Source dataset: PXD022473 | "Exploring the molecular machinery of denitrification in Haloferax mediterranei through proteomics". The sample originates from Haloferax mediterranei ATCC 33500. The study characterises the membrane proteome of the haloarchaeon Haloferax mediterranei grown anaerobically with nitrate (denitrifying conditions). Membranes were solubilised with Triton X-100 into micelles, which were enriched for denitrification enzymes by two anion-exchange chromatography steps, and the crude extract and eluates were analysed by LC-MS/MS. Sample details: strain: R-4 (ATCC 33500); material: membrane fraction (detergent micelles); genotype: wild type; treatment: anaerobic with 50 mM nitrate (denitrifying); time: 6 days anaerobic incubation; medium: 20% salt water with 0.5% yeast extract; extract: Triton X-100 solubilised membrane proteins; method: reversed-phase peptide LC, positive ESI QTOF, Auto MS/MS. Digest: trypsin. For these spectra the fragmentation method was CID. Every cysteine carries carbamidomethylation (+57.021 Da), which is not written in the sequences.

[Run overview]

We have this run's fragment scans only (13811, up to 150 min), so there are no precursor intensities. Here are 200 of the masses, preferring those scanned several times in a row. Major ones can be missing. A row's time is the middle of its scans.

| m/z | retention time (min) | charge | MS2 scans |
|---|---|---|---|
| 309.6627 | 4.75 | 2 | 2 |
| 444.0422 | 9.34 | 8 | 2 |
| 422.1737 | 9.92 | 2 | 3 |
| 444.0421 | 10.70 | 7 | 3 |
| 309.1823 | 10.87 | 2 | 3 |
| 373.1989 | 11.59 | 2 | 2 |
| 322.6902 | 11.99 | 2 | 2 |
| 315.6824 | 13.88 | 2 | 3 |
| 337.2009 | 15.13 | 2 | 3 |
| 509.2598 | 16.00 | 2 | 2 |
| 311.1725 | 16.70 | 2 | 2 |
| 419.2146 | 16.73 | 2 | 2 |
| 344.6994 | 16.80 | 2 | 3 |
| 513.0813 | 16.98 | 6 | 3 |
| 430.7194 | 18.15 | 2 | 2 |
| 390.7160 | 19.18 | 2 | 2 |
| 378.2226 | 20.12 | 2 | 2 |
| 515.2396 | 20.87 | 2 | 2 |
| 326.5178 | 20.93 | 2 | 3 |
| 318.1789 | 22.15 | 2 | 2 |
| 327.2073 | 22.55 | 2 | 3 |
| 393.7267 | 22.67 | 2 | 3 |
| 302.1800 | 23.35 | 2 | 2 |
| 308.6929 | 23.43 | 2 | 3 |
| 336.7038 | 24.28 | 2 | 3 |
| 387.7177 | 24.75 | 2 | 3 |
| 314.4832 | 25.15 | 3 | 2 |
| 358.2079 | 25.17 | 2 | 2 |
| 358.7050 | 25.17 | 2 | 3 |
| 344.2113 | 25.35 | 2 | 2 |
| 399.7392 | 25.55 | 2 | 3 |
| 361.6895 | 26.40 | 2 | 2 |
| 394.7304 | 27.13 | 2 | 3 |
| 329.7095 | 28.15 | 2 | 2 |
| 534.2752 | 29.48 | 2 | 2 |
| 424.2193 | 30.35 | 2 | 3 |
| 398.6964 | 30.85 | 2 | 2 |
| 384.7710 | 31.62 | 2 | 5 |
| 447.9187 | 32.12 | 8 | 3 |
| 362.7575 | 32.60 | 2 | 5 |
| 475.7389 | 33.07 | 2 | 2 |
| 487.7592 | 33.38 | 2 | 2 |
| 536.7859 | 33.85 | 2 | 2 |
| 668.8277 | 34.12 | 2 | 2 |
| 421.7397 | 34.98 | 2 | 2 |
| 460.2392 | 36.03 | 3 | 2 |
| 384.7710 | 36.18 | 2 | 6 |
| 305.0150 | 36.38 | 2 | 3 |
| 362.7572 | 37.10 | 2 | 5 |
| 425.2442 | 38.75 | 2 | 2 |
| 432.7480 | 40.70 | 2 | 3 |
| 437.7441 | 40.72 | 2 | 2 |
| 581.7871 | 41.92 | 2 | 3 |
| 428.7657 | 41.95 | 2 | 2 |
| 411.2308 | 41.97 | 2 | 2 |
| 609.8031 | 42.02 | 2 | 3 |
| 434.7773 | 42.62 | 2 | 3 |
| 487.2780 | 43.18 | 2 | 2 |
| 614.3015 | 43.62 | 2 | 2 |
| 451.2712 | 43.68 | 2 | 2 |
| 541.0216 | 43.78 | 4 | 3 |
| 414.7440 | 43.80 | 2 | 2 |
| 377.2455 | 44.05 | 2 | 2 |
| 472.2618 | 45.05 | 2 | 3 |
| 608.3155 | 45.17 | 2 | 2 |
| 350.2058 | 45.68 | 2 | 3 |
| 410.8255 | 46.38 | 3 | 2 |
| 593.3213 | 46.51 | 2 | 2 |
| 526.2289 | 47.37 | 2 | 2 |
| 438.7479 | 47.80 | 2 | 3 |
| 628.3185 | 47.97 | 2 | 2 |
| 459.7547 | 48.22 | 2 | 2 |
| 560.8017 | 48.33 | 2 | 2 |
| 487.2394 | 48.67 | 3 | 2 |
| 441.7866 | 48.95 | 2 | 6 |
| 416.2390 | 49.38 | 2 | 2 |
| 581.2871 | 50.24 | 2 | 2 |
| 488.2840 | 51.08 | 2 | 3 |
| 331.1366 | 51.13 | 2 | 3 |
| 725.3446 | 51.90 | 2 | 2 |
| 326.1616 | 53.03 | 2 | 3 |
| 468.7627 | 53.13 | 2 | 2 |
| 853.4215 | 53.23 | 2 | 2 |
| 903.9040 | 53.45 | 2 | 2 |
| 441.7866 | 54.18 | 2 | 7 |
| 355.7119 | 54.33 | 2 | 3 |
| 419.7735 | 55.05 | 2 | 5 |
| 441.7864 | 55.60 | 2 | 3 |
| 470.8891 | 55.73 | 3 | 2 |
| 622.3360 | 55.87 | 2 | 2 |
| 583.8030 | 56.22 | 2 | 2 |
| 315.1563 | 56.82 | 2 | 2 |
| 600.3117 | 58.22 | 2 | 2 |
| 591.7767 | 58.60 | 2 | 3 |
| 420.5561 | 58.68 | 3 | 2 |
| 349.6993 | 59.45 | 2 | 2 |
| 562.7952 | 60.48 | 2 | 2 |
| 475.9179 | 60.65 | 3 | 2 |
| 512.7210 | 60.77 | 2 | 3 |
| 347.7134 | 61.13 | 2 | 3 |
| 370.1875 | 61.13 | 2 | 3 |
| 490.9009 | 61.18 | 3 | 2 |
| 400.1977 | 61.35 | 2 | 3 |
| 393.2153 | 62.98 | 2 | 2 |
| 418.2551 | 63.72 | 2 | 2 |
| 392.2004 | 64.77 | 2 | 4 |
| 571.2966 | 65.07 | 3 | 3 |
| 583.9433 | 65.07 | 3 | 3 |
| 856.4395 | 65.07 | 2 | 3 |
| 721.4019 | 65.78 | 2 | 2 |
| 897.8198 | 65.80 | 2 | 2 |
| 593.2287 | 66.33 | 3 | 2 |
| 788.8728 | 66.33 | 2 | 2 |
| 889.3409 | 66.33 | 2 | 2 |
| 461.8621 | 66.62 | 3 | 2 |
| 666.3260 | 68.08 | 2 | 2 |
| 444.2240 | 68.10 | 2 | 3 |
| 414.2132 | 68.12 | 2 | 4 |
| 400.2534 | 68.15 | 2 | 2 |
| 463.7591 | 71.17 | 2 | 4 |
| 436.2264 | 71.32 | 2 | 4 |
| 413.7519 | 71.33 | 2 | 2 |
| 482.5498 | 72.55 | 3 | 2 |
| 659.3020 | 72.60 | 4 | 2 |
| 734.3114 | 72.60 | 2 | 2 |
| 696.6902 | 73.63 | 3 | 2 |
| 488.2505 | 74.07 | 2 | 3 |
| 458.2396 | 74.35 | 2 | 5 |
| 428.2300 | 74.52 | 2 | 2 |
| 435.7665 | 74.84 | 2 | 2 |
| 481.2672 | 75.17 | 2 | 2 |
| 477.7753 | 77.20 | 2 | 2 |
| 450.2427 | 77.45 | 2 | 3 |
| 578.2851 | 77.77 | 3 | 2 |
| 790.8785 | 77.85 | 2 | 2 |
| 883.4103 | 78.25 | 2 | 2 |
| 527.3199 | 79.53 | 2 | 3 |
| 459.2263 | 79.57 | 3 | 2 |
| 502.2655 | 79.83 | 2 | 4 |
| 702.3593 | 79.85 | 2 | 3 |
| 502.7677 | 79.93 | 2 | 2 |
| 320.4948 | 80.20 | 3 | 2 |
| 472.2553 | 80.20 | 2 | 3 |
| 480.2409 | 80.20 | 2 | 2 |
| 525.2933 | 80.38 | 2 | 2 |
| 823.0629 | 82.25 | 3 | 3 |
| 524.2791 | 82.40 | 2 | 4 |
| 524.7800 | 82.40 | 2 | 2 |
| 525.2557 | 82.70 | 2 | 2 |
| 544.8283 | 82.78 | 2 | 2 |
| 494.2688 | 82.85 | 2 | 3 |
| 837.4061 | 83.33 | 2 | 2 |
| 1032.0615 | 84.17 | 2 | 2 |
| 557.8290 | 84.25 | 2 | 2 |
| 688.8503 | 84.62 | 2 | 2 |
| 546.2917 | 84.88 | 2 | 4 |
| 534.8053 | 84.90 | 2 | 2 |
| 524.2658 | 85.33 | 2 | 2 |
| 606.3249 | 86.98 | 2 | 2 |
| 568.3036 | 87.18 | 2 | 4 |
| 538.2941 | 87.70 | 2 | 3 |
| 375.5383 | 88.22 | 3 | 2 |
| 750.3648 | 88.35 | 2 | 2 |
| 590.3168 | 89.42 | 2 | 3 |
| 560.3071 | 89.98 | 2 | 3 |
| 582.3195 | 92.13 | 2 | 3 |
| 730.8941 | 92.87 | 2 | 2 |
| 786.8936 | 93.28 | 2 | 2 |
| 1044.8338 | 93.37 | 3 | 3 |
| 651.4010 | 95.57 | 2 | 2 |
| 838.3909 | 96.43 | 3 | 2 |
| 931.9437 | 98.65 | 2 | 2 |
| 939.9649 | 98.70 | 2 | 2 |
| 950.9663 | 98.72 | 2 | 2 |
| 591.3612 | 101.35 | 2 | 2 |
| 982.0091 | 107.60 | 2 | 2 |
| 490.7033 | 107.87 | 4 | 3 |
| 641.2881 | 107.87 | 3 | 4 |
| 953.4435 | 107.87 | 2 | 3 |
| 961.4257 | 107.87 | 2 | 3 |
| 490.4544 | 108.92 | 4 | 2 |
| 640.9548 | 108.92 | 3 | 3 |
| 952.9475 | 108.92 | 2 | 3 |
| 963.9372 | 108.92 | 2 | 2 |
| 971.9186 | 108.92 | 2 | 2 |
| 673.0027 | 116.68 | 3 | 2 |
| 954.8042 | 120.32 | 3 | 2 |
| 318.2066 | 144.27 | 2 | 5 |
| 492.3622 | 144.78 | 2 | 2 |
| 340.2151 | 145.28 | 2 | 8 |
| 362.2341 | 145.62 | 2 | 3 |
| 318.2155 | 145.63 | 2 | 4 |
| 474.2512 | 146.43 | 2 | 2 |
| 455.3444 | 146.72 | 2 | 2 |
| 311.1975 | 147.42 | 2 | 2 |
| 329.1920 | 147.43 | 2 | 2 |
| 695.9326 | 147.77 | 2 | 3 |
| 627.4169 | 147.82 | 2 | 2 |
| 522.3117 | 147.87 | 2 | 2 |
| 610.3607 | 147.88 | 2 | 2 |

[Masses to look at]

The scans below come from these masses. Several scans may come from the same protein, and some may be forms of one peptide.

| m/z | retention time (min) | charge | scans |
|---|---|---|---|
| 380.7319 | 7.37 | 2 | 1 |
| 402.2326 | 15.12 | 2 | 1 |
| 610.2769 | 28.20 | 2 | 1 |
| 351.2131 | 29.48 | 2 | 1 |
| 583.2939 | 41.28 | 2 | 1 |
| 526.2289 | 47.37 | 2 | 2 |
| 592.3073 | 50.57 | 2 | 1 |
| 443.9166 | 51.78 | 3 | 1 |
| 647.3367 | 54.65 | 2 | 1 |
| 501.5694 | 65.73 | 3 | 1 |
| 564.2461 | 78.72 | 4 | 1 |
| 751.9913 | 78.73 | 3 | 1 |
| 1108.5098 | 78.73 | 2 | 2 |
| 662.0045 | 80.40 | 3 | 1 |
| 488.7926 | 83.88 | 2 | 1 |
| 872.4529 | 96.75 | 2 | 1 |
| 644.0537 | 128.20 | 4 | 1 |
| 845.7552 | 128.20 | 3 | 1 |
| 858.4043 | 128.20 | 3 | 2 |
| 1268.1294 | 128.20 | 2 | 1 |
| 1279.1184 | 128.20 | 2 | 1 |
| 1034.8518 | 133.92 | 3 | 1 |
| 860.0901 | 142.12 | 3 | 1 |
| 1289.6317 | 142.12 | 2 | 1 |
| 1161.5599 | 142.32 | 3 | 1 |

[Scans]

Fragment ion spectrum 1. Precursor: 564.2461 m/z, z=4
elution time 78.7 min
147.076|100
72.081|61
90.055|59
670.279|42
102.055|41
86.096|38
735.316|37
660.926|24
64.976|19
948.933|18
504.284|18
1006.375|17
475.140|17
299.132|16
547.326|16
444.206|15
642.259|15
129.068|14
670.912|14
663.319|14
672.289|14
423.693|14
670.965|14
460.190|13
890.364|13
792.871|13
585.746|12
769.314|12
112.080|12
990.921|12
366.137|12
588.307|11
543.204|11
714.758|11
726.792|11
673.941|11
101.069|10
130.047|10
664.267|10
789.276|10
Interpretation: GGDELAELGELDEREEVEVGA, carrying a calcium ion in place of two protons (+37.947 Da) at an undetermined site
P(correct): 40%
Could also be: other 60%
Source protein: Uncharacterized protein (HFX_2772, I3R888), if the peptide is right
Peak identities: immonium V 72.081 | immonium L/I 86.096 | y1 90.055 | immonium E 102.055 | y2 147.076 | b7 672.289 | y13-NH3++ 726.792 | y13++ 735.316

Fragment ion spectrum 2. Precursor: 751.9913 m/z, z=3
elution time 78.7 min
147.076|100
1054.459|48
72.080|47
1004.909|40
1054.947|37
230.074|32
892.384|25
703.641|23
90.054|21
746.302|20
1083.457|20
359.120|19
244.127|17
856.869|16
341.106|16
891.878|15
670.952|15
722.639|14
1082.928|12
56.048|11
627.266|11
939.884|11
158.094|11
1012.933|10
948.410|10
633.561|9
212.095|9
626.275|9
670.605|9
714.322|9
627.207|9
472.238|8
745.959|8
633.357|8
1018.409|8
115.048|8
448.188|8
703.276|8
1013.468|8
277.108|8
Interpretation: GGDELAELGELDEREEVEVGA, carrying a calcium ion in place of two protons (+37.947 Da) at an undetermined site
P(correct): 40%
Could also be: other 60%
Source protein: Uncharacterized protein (HFX_2772, I3R888), if the peptide is right
Peak identities: immonium V 72.080 | y1 90.054 | b2 115.048 | y2 147.076 | b3 230.074 | b4-H2O 341.106 | b4 359.120 | y7-H2O 714.322 | parent-NH3+++ 746.302 | y16++ 891.878 | y16++ isotope 892.384 | y17++ 948.410 | b18++ 1004.909 | y18++ 1012.933 | b19++ 1054.459

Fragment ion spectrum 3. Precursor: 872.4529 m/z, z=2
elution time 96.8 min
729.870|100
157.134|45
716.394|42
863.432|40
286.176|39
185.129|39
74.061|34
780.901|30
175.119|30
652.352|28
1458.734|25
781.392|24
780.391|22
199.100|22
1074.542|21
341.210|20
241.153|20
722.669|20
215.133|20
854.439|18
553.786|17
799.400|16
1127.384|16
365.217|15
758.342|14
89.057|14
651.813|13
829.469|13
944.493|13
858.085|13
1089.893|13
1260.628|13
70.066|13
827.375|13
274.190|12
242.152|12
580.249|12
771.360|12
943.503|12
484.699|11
Interpretation: ALTPTWMNLEIEAVR
P(correct): 99%
Source protein: Cyclase (HFX_1804, I3R5J8)
Peak identities: immonium P 70.066 | a2 157.134 | y1 175.119 | b2 185.129 | y2 274.190 | b3 286.176 | b4-H2O 365.217 | b6-H2O 652.352 | y6 716.394 | y12++ 729.870 | y13++ 780.391 | y7 829.469 | y8 943.503 | y9 1074.542 | y10 1260.628 | y12 1458.734

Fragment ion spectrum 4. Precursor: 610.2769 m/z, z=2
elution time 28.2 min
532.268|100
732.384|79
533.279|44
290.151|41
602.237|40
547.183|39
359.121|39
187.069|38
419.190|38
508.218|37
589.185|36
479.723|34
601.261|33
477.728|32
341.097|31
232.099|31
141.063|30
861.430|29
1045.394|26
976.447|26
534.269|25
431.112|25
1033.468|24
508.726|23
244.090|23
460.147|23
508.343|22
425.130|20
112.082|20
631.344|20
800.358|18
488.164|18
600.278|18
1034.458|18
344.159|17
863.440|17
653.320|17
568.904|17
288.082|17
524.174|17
Interpretation: ADGDETVLEDR
P(correct): 99%
Source protein: Cyclase (HFX_1804, I3R5J8)
Peak identities: b2 187.069 | b3 244.090 | int DGD 288.082 | y2 290.151 | b4 359.121 | y3 419.190 | y8-H2O++ 479.723 | b5 488.164 | y9-NH3++ 508.726 | y4 532.268 | parent-H2O++ 601.261 | y5 631.344 | y6 732.384 | y7 861.430 | y8 976.447 | y9 1033.468

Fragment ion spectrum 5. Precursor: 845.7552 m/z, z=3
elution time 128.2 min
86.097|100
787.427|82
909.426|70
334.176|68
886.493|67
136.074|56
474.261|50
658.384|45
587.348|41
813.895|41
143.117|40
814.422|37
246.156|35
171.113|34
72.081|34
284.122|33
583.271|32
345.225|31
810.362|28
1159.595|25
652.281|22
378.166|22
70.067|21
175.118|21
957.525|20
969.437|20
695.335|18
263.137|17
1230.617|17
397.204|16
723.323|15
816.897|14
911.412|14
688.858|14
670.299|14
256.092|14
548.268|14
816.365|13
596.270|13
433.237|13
Interpretation: AVYVDFDVPADLADSAVEALEVAR
P(correct): 99%
Source protein: Large ribosomal subunit protein eL8 (rpl7AE, I3R865)
Peak identities: immonium P 70.067 | immonium V 72.081 | immonium L/I 86.097 | immonium Y 136.074 | a2 143.117 | b2 171.113 | y1 175.118 | y2 246.156 | int VY 263.137 | int PAD 284.122 | b3 334.176 | y3 345.225 | int YVD 378.166 | int PADL 397.204 | b4 433.237 | y4 474.261 | b5 548.268 | int PADLAD 583.271 | y5 587.348 | y6 658.384 | b6 695.335 | y7 787.427 | b7 810.362 | y8 886.493 | b8 909.426 | y9 957.525 | y11 1159.595 | y12 1230.617

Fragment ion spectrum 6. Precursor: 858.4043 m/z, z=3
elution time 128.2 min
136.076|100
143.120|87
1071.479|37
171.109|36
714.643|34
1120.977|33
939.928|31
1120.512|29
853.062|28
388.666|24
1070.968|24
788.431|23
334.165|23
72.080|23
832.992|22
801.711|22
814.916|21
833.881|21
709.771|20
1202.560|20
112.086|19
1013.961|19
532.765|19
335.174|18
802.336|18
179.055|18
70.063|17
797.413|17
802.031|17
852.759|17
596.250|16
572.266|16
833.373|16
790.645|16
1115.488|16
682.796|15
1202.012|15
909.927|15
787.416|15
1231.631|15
Interpretation: no confident match

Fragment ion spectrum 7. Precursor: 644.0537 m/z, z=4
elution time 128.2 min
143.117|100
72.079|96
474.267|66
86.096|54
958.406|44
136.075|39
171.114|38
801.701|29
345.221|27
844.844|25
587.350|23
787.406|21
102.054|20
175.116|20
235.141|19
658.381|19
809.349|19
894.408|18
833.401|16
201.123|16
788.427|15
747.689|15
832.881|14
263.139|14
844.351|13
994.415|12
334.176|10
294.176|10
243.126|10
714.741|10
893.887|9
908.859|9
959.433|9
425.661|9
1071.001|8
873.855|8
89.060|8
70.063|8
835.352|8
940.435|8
Interpretation: AVYVDFDVPADLADSAVEALEVAR with a calcium ion in place of two protons (+37.947 Da); the site is not settled
P(correct): 40%
Could also be: other 60%
Source protein: Large ribosomal subunit protein eL8 (rpl7AE, I3R865), if the peptide is right
Peak identities: immonium P 70.063 | immonium V 72.079 | immonium L/I 86.096 | immonium E 102.054 | immonium Y 136.075 | a2 143.117 | b2 171.114 | y1 175.116 | int VY-CO 235.141 | int VY 263.139 | y5++ 294.176 | b3 334.176 | y3 345.221 | y4 474.267 | y5 587.350 | y6 658.381 | y16++ 832.881 | y20++ 1071.001

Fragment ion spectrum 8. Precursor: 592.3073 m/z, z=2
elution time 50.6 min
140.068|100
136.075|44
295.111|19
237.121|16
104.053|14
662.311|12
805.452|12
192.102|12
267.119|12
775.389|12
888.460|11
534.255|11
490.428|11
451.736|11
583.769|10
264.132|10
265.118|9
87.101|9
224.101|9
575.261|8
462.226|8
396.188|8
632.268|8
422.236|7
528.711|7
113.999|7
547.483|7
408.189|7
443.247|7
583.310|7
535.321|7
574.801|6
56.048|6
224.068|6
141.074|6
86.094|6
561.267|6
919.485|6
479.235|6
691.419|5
Interpretation: YTNNGVIGAFK
P(correct): 90%
Source protein: Sodium-and chloride-dependent transporter (nac, I3RA49)
Peak identities: immonium L/I 86.094 | immonium Y 136.075 | a2 237.121 | b2 265.118 | y4 422.236 | y9-NH3++ 451.736 | y5 535.321 | parent-H2O++ 583.310 | b6-NH3 632.268 | y7 691.419 | y8 805.452 | y9 919.485

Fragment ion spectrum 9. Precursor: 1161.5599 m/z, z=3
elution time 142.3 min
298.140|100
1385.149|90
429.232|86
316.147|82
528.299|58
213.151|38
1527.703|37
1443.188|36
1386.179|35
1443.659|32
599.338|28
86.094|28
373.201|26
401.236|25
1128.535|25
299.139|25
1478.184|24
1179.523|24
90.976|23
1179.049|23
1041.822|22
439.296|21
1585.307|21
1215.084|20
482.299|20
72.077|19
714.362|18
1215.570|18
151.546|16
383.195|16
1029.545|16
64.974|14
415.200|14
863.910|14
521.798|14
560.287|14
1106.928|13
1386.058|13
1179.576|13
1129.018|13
Interpretation: DTVIVADPMLATGSTMCAVLDHILENAGVDPEK
P(correct): 90%
Source protein: Uracil phosphoribosyltransferase (upp, I3R8S6)
Peak identities: immonium V 72.077 | immonium L/I 86.094 | b3-H2O 298.140 | b3 316.147 | y3 373.201 | a4 401.236 | y8++ 415.200 | b4 429.232 | b5 528.299 | b6 599.338 | b7 714.362 | y21++ 1128.535 | y22++ 1179.049 | y26++ 1385.149 | y28++ 1478.184 | y29++ 1527.703

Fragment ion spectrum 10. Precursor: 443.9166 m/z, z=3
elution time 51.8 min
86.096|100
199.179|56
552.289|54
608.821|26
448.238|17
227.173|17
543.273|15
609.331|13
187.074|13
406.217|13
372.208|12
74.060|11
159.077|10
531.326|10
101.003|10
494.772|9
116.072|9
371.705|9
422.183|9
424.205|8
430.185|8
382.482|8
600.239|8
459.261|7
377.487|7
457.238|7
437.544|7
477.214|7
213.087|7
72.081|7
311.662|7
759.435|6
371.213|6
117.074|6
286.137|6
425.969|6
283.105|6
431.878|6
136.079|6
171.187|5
Interpretation: LIDATGLDIDRK
P(correct): 99%
Source protein: Methylglyoxal synthase (mgsA, I3R2W1)
Peak identities: y1++ 74.060 | immonium L/I 86.096 | int TG 159.077 | a2 199.179 | b2 227.173 | int GLD 286.137 | y6-H2O++ 371.213 | y6-NH3++ 371.705 | y8++ 459.261 | y9++ 494.772 | y4 531.326 | y10-H2O++ 543.273 | y10++ 552.289 | y11++ 608.821 | y6 759.435

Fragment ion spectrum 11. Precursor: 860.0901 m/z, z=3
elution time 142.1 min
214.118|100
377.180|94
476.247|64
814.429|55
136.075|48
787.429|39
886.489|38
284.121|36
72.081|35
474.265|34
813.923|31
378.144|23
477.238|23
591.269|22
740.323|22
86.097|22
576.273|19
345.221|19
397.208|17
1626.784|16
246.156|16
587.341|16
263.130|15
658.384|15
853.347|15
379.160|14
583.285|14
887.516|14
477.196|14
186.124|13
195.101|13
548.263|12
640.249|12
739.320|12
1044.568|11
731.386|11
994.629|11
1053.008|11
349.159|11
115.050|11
Compared with scan 5, the neutral mass is about 43.00 Da heavier. Recurring here: that scan's y2, y3, y4, y5, y6, y7 and y8. Moved by the same mass: scan 5's b2 to 214.118, b3 to 377.180, b4 to 476.247, b5 to 591.269.
Interpretation: (+43.01)-AVYVDFDVPADLADSAVEALEVAR
P(correct): 90%
Source protein: Large ribosomal subunit protein eL8 (rpl7AE, I3R865)
Peak identities: immonium V 72.081 | immonium L/I 86.097 | b1 115.050 | immonium Y 136.075 | a2 186.124 | b2 214.118 | y2 246.156 | int PAD 284.121 | y3 345.221 | b3 377.180 | int PADL 397.208 | y4 474.265 | b4 476.247 | int VDFD 477.196 | y5 587.341 | b5 591.269 | y6 658.384 | y7 787.429 | y16++ 813.923 | y16++ isotope 814.429 | y8 886.489 | y10 1044.568

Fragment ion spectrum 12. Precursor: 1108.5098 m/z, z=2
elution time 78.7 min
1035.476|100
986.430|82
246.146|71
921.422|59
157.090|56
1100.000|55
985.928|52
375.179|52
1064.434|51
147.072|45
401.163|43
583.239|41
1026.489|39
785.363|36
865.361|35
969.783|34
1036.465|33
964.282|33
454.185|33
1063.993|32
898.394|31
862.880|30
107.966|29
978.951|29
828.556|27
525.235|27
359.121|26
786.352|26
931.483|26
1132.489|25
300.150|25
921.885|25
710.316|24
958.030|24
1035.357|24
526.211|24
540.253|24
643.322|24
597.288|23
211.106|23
Interpretation: GGDELAELGELDEREEVEVGA
P(correct): 90%
Source protein: Uncharacterized protein (HFX_2772, I3R888)
Peak identities: y3 246.146 | b4 359.121 | b5-H2O 454.185 | b6-H2O 525.235 | b8 785.363 | b16-H2O++ 862.880 | b17++ 921.422 | b18++ 985.928 | b18++ isotope 986.430 | b19-H2O++ 1026.489 | b19++ 1035.476 | b20++ 1063.993 | parent-NH3++ 1100.000

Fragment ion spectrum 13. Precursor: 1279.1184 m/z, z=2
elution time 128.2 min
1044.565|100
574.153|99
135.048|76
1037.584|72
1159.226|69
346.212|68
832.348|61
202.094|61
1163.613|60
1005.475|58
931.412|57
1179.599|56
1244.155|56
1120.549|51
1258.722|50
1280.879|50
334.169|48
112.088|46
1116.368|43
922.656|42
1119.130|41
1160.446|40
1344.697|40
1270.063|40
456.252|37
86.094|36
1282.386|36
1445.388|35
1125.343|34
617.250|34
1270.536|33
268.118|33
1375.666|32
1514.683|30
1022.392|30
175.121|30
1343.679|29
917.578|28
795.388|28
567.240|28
Interpretation: AVYVDFDVPADLADSAVEALEVAR, carrying a sodium ion in place of a proton (+21.982 Da) at an undetermined site
P(correct): 40%
Could also be: other 60%
Source protein: Large ribosomal subunit protein eL8 (rpl7AE, I3R865), if the peptide is right
Peak identities: immonium L/I 86.094 | immonium R-NH3 112.088 | y1 175.121 | y4-H2O 456.252 | b7 832.348 | b8 931.412 | y10 1044.565

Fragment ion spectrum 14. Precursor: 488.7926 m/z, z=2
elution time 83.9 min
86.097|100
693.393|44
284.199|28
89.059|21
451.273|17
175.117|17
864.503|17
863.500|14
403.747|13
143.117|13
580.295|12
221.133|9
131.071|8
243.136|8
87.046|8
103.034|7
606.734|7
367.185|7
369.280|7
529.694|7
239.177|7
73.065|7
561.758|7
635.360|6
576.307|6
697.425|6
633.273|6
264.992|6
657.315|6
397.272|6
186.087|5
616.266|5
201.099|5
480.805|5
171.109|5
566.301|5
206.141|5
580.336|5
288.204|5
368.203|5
Interpretation: LGILEYLR
P(correct): 99%
Source protein: 3-hydroxyacyl-CoA dehydrogenase (hbd3, I3RB66)
Peak identities: immonium L/I 86.097 | a2 143.117 | y1 175.117 | int LE 243.136 | b3 284.199 | y2 288.204 | y6++ 403.747 | y3 451.273 | y5 693.393 | y7 863.500

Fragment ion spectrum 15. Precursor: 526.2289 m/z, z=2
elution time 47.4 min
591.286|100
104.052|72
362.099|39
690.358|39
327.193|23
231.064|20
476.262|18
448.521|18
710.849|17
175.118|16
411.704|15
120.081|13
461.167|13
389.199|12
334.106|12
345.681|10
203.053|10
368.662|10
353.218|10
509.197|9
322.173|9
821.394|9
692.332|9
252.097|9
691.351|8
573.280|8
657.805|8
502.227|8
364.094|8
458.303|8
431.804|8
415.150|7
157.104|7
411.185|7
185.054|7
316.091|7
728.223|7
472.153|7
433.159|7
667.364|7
Interpretation: DDMVDGPFR
P(correct): 99%
Source protein: Cyclase (HFX_1804, I3R5J8)
Peak identities: immonium M 104.052 | immonium F 120.081 | y1 175.118 | b2 231.064 | a3 334.106 | y6++ 345.681 | b3 362.099 | b4 461.167 | y4 476.262 | y5-H2O 573.280 | y5 591.286 | y6 690.358 | y7 821.394

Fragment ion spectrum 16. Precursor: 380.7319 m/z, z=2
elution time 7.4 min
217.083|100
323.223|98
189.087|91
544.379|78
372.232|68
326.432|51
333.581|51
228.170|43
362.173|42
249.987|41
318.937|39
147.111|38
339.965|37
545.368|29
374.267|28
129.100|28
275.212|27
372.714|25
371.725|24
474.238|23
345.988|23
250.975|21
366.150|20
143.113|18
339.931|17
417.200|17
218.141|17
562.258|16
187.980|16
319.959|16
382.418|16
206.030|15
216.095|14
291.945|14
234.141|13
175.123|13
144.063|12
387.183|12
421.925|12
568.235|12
Interpretation: DTGIVKK
P(correct): 60%
Could also be: other 40%
Source protein: Large ribosomal subunit protein eL8 (rpl7AE, I3R865), if the peptide is right
Peak identities: y1 147.111 | a2 189.087 | b2 217.083 | y2 275.212 | y6++ 323.223 | parent-H2O++ 371.725 | b4 387.183 | y5 544.379

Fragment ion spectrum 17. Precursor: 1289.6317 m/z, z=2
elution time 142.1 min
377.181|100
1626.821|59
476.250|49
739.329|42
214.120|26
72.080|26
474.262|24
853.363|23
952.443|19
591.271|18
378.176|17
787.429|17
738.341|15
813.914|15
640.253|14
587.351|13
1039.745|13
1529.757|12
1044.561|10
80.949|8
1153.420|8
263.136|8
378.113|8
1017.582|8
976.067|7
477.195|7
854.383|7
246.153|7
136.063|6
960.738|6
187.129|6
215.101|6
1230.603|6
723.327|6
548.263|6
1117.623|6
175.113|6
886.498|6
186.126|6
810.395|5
Same neutral mass as scan 11, in a different charge state and at about the same time. Shared peaks include that scan's b5, y2, y4, y5, y7, y8, y10 and y16++.
Interpretation: (+43.01)-AVYVDFDVPADLADSAVEALEVAR
P(correct): 90%
Source protein: Large ribosomal subunit protein eL8 (rpl7AE, I3R865)
Peak identities: immonium V 72.080 | a2 186.126 | b2 214.120 | int VD 215.101 | y2 246.153 | int VY 263.136 | b3 377.181 | y4 474.262 | b4 476.250 | int VDFD 477.195 | y5 587.351 | b5 591.271 | b6 738.341 | y7 787.429 | y16++ 813.914 | b7 853.363 | y8 886.498 | b8 952.443 | y10 1044.561 | y12 1230.603 | y15 1529.757 | y16 1626.821

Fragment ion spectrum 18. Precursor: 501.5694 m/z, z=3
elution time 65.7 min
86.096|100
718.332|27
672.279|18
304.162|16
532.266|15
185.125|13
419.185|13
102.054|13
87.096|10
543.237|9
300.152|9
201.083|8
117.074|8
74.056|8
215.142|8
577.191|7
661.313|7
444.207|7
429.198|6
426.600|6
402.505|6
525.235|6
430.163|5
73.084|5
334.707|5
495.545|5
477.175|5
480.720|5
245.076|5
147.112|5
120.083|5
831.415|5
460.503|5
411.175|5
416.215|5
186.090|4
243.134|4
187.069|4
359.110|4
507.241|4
Interpretation: GGDELAELGELDER
P(correct): 99%
Source protein: Uncharacterized protein (HFX_2772, I3R888)
Peak identities: immonium L/I 86.096 | immonium E 102.054 | int GE 187.069 | int EL 243.134 | int DE 245.076 | int ELG 300.152 | y2 304.162 | y7++ 416.215 | y3 419.185 | int DELA 429.198 | y9-H2O++ 507.241 | y4 532.266 | b6 543.237 | y5 661.313 | b7 672.279 | y6 718.332 | y7 831.415

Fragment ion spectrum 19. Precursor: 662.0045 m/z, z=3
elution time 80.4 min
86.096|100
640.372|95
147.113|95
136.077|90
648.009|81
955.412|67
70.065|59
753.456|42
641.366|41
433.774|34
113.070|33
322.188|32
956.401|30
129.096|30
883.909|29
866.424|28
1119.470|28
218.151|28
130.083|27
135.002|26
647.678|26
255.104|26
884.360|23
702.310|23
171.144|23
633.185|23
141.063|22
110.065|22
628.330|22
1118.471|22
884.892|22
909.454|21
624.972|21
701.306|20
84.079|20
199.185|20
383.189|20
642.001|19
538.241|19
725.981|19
Interpretation: (+43.01)-PIEDRDDAYLITHALAK
P(correct): 90%
Source protein: Uracil phosphoribosyltransferase (upp, I3R8S6)
Peak identities: immonium P 70.065 | immonium K-NH3 84.079 | immonium L/I 86.096 | a1 113.070 | y1-NH3 130.083 | immonium Y 136.077 | b1 141.063 | y1 147.113 | y2 218.151 | int HAL 322.188 | b3 383.189 | y8++ 433.774 | y6 640.372 | y7 753.456 | b7 884.360 | b8 955.412 | b9 1118.471 | b9 isotope 1119.470

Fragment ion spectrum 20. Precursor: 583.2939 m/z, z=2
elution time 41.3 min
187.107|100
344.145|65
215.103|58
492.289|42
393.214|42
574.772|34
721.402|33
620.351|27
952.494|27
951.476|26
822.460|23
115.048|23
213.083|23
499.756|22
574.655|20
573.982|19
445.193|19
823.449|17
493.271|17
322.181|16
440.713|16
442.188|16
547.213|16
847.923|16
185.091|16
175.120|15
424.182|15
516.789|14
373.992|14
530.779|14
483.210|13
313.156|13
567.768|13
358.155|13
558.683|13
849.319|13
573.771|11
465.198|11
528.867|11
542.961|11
Interpretation: DVETTQVAFR
P(correct): 99%
Source protein: Uracil phosphoribosyltransferase (upp, I3R8S6)
Peak identities: y1 175.120 | a2 187.107 | b2 215.103 | y2 322.181 | b3 344.145 | b4 445.193 | y4 492.289 | parent-NH3++ 574.772 | y5 620.351 | y6 721.402 | y7 822.460 | y8 951.476

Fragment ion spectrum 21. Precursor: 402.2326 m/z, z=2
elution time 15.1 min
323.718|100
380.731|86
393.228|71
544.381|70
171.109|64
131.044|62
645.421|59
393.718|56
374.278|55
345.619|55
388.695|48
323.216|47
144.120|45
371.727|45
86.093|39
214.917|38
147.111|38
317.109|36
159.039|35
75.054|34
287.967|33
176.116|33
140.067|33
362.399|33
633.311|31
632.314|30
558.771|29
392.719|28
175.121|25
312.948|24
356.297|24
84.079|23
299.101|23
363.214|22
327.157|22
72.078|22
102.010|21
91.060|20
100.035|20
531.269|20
Interpretation: (+43.01)-DTGIVKK
P(correct): 90%
Source protein: Large ribosomal subunit protein eL8 (rpl7AE, I3R865)
Peak identities: immonium V 72.078 | immonium K-NH3 84.079 | a1 131.044 | y1 147.111 | b1 159.039 | b3-H2O 299.101 | b3 317.109 | y6++ 323.216 | y3 374.278 | parent-H2O++ 393.228 | parent-NH3++ 393.718 | y5 544.381 | y6 645.421

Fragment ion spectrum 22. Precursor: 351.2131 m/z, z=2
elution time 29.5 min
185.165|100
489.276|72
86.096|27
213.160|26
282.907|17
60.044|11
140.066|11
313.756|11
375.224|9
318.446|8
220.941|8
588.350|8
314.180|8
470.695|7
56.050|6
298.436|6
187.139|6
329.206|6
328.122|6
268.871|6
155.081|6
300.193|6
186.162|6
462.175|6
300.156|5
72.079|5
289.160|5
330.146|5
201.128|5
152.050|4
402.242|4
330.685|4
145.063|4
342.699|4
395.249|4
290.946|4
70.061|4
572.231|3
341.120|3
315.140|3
Interpretation: no reliable match

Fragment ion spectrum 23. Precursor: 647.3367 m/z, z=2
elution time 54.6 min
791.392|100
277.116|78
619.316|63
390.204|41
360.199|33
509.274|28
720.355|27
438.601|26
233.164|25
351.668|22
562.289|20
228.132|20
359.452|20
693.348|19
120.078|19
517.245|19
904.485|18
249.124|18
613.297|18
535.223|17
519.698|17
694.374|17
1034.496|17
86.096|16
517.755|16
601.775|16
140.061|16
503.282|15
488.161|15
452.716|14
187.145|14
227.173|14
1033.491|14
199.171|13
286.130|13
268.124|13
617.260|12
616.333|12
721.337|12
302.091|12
Interpretation: FELIATGTTGQR
P(correct): 90%
Source protein: Methylglyoxal synthase (mgsA, I3R2W1)
Peak identities: immonium L/I 86.096 | immonium F 120.078 | int LI 227.173 | a2 249.124 | b2 277.116 | y3 360.199 | b3 390.204 | b4 503.282 | y10++ 509.274 | y5 562.289 | y6 619.316 | y7 720.355 | y8 791.392 | y9 904.485

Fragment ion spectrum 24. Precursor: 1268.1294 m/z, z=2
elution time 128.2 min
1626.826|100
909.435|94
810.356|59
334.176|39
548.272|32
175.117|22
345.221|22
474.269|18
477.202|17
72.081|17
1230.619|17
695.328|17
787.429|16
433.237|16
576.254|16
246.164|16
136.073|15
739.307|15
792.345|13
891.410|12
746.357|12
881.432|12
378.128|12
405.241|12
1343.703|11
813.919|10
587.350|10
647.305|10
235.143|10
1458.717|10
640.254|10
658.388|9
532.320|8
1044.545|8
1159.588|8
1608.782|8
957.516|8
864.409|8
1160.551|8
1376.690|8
The same neutral mass as scan 5, at another charge and at about the same time. Recurring here: scan 5's y1, y3, y4, y5, y6, y7, y11 and y12.
Interpretation: AVYVDFDVPADLADSAVEALEVAR
P(correct): 99%
Source protein: Large ribosomal subunit protein eL8 (rpl7AE, I3R865)
Peak identities: immonium V 72.081 | immonium Y 136.073 | y1 175.117 | b3 334.176 | y3 345.221 | int DFD 378.128 | b4 433.237 | y4 474.269 | b5 548.272 | y5 587.350 | y6 658.388 | b6 695.328 | y7 787.429 | b7-H2O 792.345 | b7 810.356 | y16++ 813.919 | a8 881.432 | b8-H2O 891.410 | b8 909.435 | y11 1159.588 | y12 1230.619 | y13 1343.703 | b13 1376.690 | y14 1458.717 | y16 1626.826

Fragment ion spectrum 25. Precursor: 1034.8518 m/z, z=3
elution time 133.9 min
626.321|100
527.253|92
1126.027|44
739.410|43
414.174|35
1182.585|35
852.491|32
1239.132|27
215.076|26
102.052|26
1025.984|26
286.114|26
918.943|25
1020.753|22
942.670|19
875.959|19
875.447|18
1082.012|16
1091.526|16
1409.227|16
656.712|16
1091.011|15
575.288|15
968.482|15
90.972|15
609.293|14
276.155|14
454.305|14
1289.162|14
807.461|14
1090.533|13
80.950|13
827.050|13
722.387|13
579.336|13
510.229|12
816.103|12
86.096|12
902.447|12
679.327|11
Interpretation: (+43.01)-GNAQLVLIAEDVSPEEIVMHLPELADEK
P(correct): 85%
Could also be: other 15%
Source protein: Large ribosomal subunit protein eL8 (rpl7AE, I3R865)
Peak identities: immonium L/I 86.096 | b2 215.076 | y2 276.155 | b3 286.114 | b4 414.174 | b5-NH3 510.229 | b5 527.253 | b6-NH3 609.293 | b6 626.321 | b7-NH3 722.387 | b7 739.410 | b8 852.491 | y15++ 875.447 | y16++ 918.943 | y17++ 968.482 | y18++ 1025.984 | y19-NH3++ 1082.012 | y19++ 1090.533 | y20++ 1126.027 | y10 1182.585 | y22++ 1239.132 | y25++ 1409.227

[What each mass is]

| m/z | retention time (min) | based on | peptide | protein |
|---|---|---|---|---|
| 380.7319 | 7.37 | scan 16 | DTGIVKK (uncertain) | rpl7AE, if the peptide is right |
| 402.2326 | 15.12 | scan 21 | (+43.01)-DTGIVKK | rpl7AE |
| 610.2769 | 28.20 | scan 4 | ADGDETVLEDR | Cyclase (I3R5J8) |
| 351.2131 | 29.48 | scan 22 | unknown | - |
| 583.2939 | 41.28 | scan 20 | DVETTQVAFR | upp |
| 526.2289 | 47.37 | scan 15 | DDMVDGPFR | Cyclase (I3R5J8) |
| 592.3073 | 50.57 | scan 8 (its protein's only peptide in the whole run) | YTNNGVIGAFK | nac (rests on one peptide) |
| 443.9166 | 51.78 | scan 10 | LIDATGLDIDRK | mgsA |
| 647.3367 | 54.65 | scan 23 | FELIATGTTGQR | mgsA |
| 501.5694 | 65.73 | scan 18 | GGDELAELGELDER | Uncharacterized protein (I3R888) |
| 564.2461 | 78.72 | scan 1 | GGDELAELGELDEREEVEVGA with a calcium ion in place of two protons (+37.947 Da) (unlocalised) (only a guess) | Uncharacterized protein (I3R888), if the peptide is right |
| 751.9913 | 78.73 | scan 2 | GGDELAELGELDEREEVEVGA with a calcium ion in place of two protons (+37.947 Da) (unlocalised) (only a guess) | Uncharacterized protein (I3R888), if the peptide is right |
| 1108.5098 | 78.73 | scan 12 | GGDELAELGELDEREEVEVGA | Uncharacterized protein (I3R888) |
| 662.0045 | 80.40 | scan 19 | (+43.01)-PIEDRDDAYLITHALAK | upp |
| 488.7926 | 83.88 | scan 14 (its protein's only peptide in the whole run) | LGILEYLR | hbd3 (rests on one peptide) |
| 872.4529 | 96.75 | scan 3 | ALTPTWMNLEIEAVR | Cyclase (I3R5J8) |
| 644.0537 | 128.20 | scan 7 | AVYVDFDVPADLADSAVEALEVAR with a calcium ion in place of two protons (+37.947 Da) (unlocalised) (only a guess) | rpl7AE, if the peptide is right |
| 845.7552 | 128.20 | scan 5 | AVYVDFDVPADLADSAVEALEVAR | rpl7AE |
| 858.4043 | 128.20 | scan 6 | unknown | - |
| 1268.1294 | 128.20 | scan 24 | AVYVDFDVPADLADSAVEALEVAR | rpl7AE |
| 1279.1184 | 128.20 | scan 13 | AVYVDFDVPADLADSAVEALEVAR with a sodium ion in place of a proton (+21.982 Da); the site is not settled (only a guess) | rpl7AE, if the peptide is right |
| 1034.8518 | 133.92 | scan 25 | (+43.01)-GNAQLVLIAEDVSPEEIVMHLPELADEK | rpl7AE |
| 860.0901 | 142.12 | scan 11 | (+43.01)-AVYVDFDVPADLADSAVEALEVAR | rpl7AE |
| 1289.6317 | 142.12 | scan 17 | (+43.01)-AVYVDFDVPADLADSAVEALEVAR | rpl7AE |
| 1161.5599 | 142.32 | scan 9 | DTVIVADPMLATGSTMCAVLDHILENAGVDPEK | upp |

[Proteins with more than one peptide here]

- Scans 3, 4 and 15: 3 peptides of Cyclase (HFX_1804, I3R5J8). These scans cover residues 29-43, 93-101 and 111-121 of its 159 residues.
- Scans 5, 11, 17, 21, 24 and 25: 3 peptides of Large ribosomal subunit protein eL8 (rpl7AE, I3R865). These scans cover residues 2-32 and 44-71 of its 120 residues. Scans 7, 13 and 16 may belong here too.
- Scans 9, 19 and 20: 3 peptides of Uracil phosphoribosyltransferase (upp, I3R8S6). These scans cover residues 2-18, 26-35 and 139-171 of its 226 residues.
- Scans 10 and 23: 2 peptides of Methylglyoxal synthase (mgsA, I3R2W1). These scans cover residues 29-52 of its 127 residues.
- Scans 12 and 18: 2 peptides of Uncharacterized protein (HFX_2772, I3R888). These scans cover residues 82-102 of its 102 residues. Scans 1 and 2 may belong here too.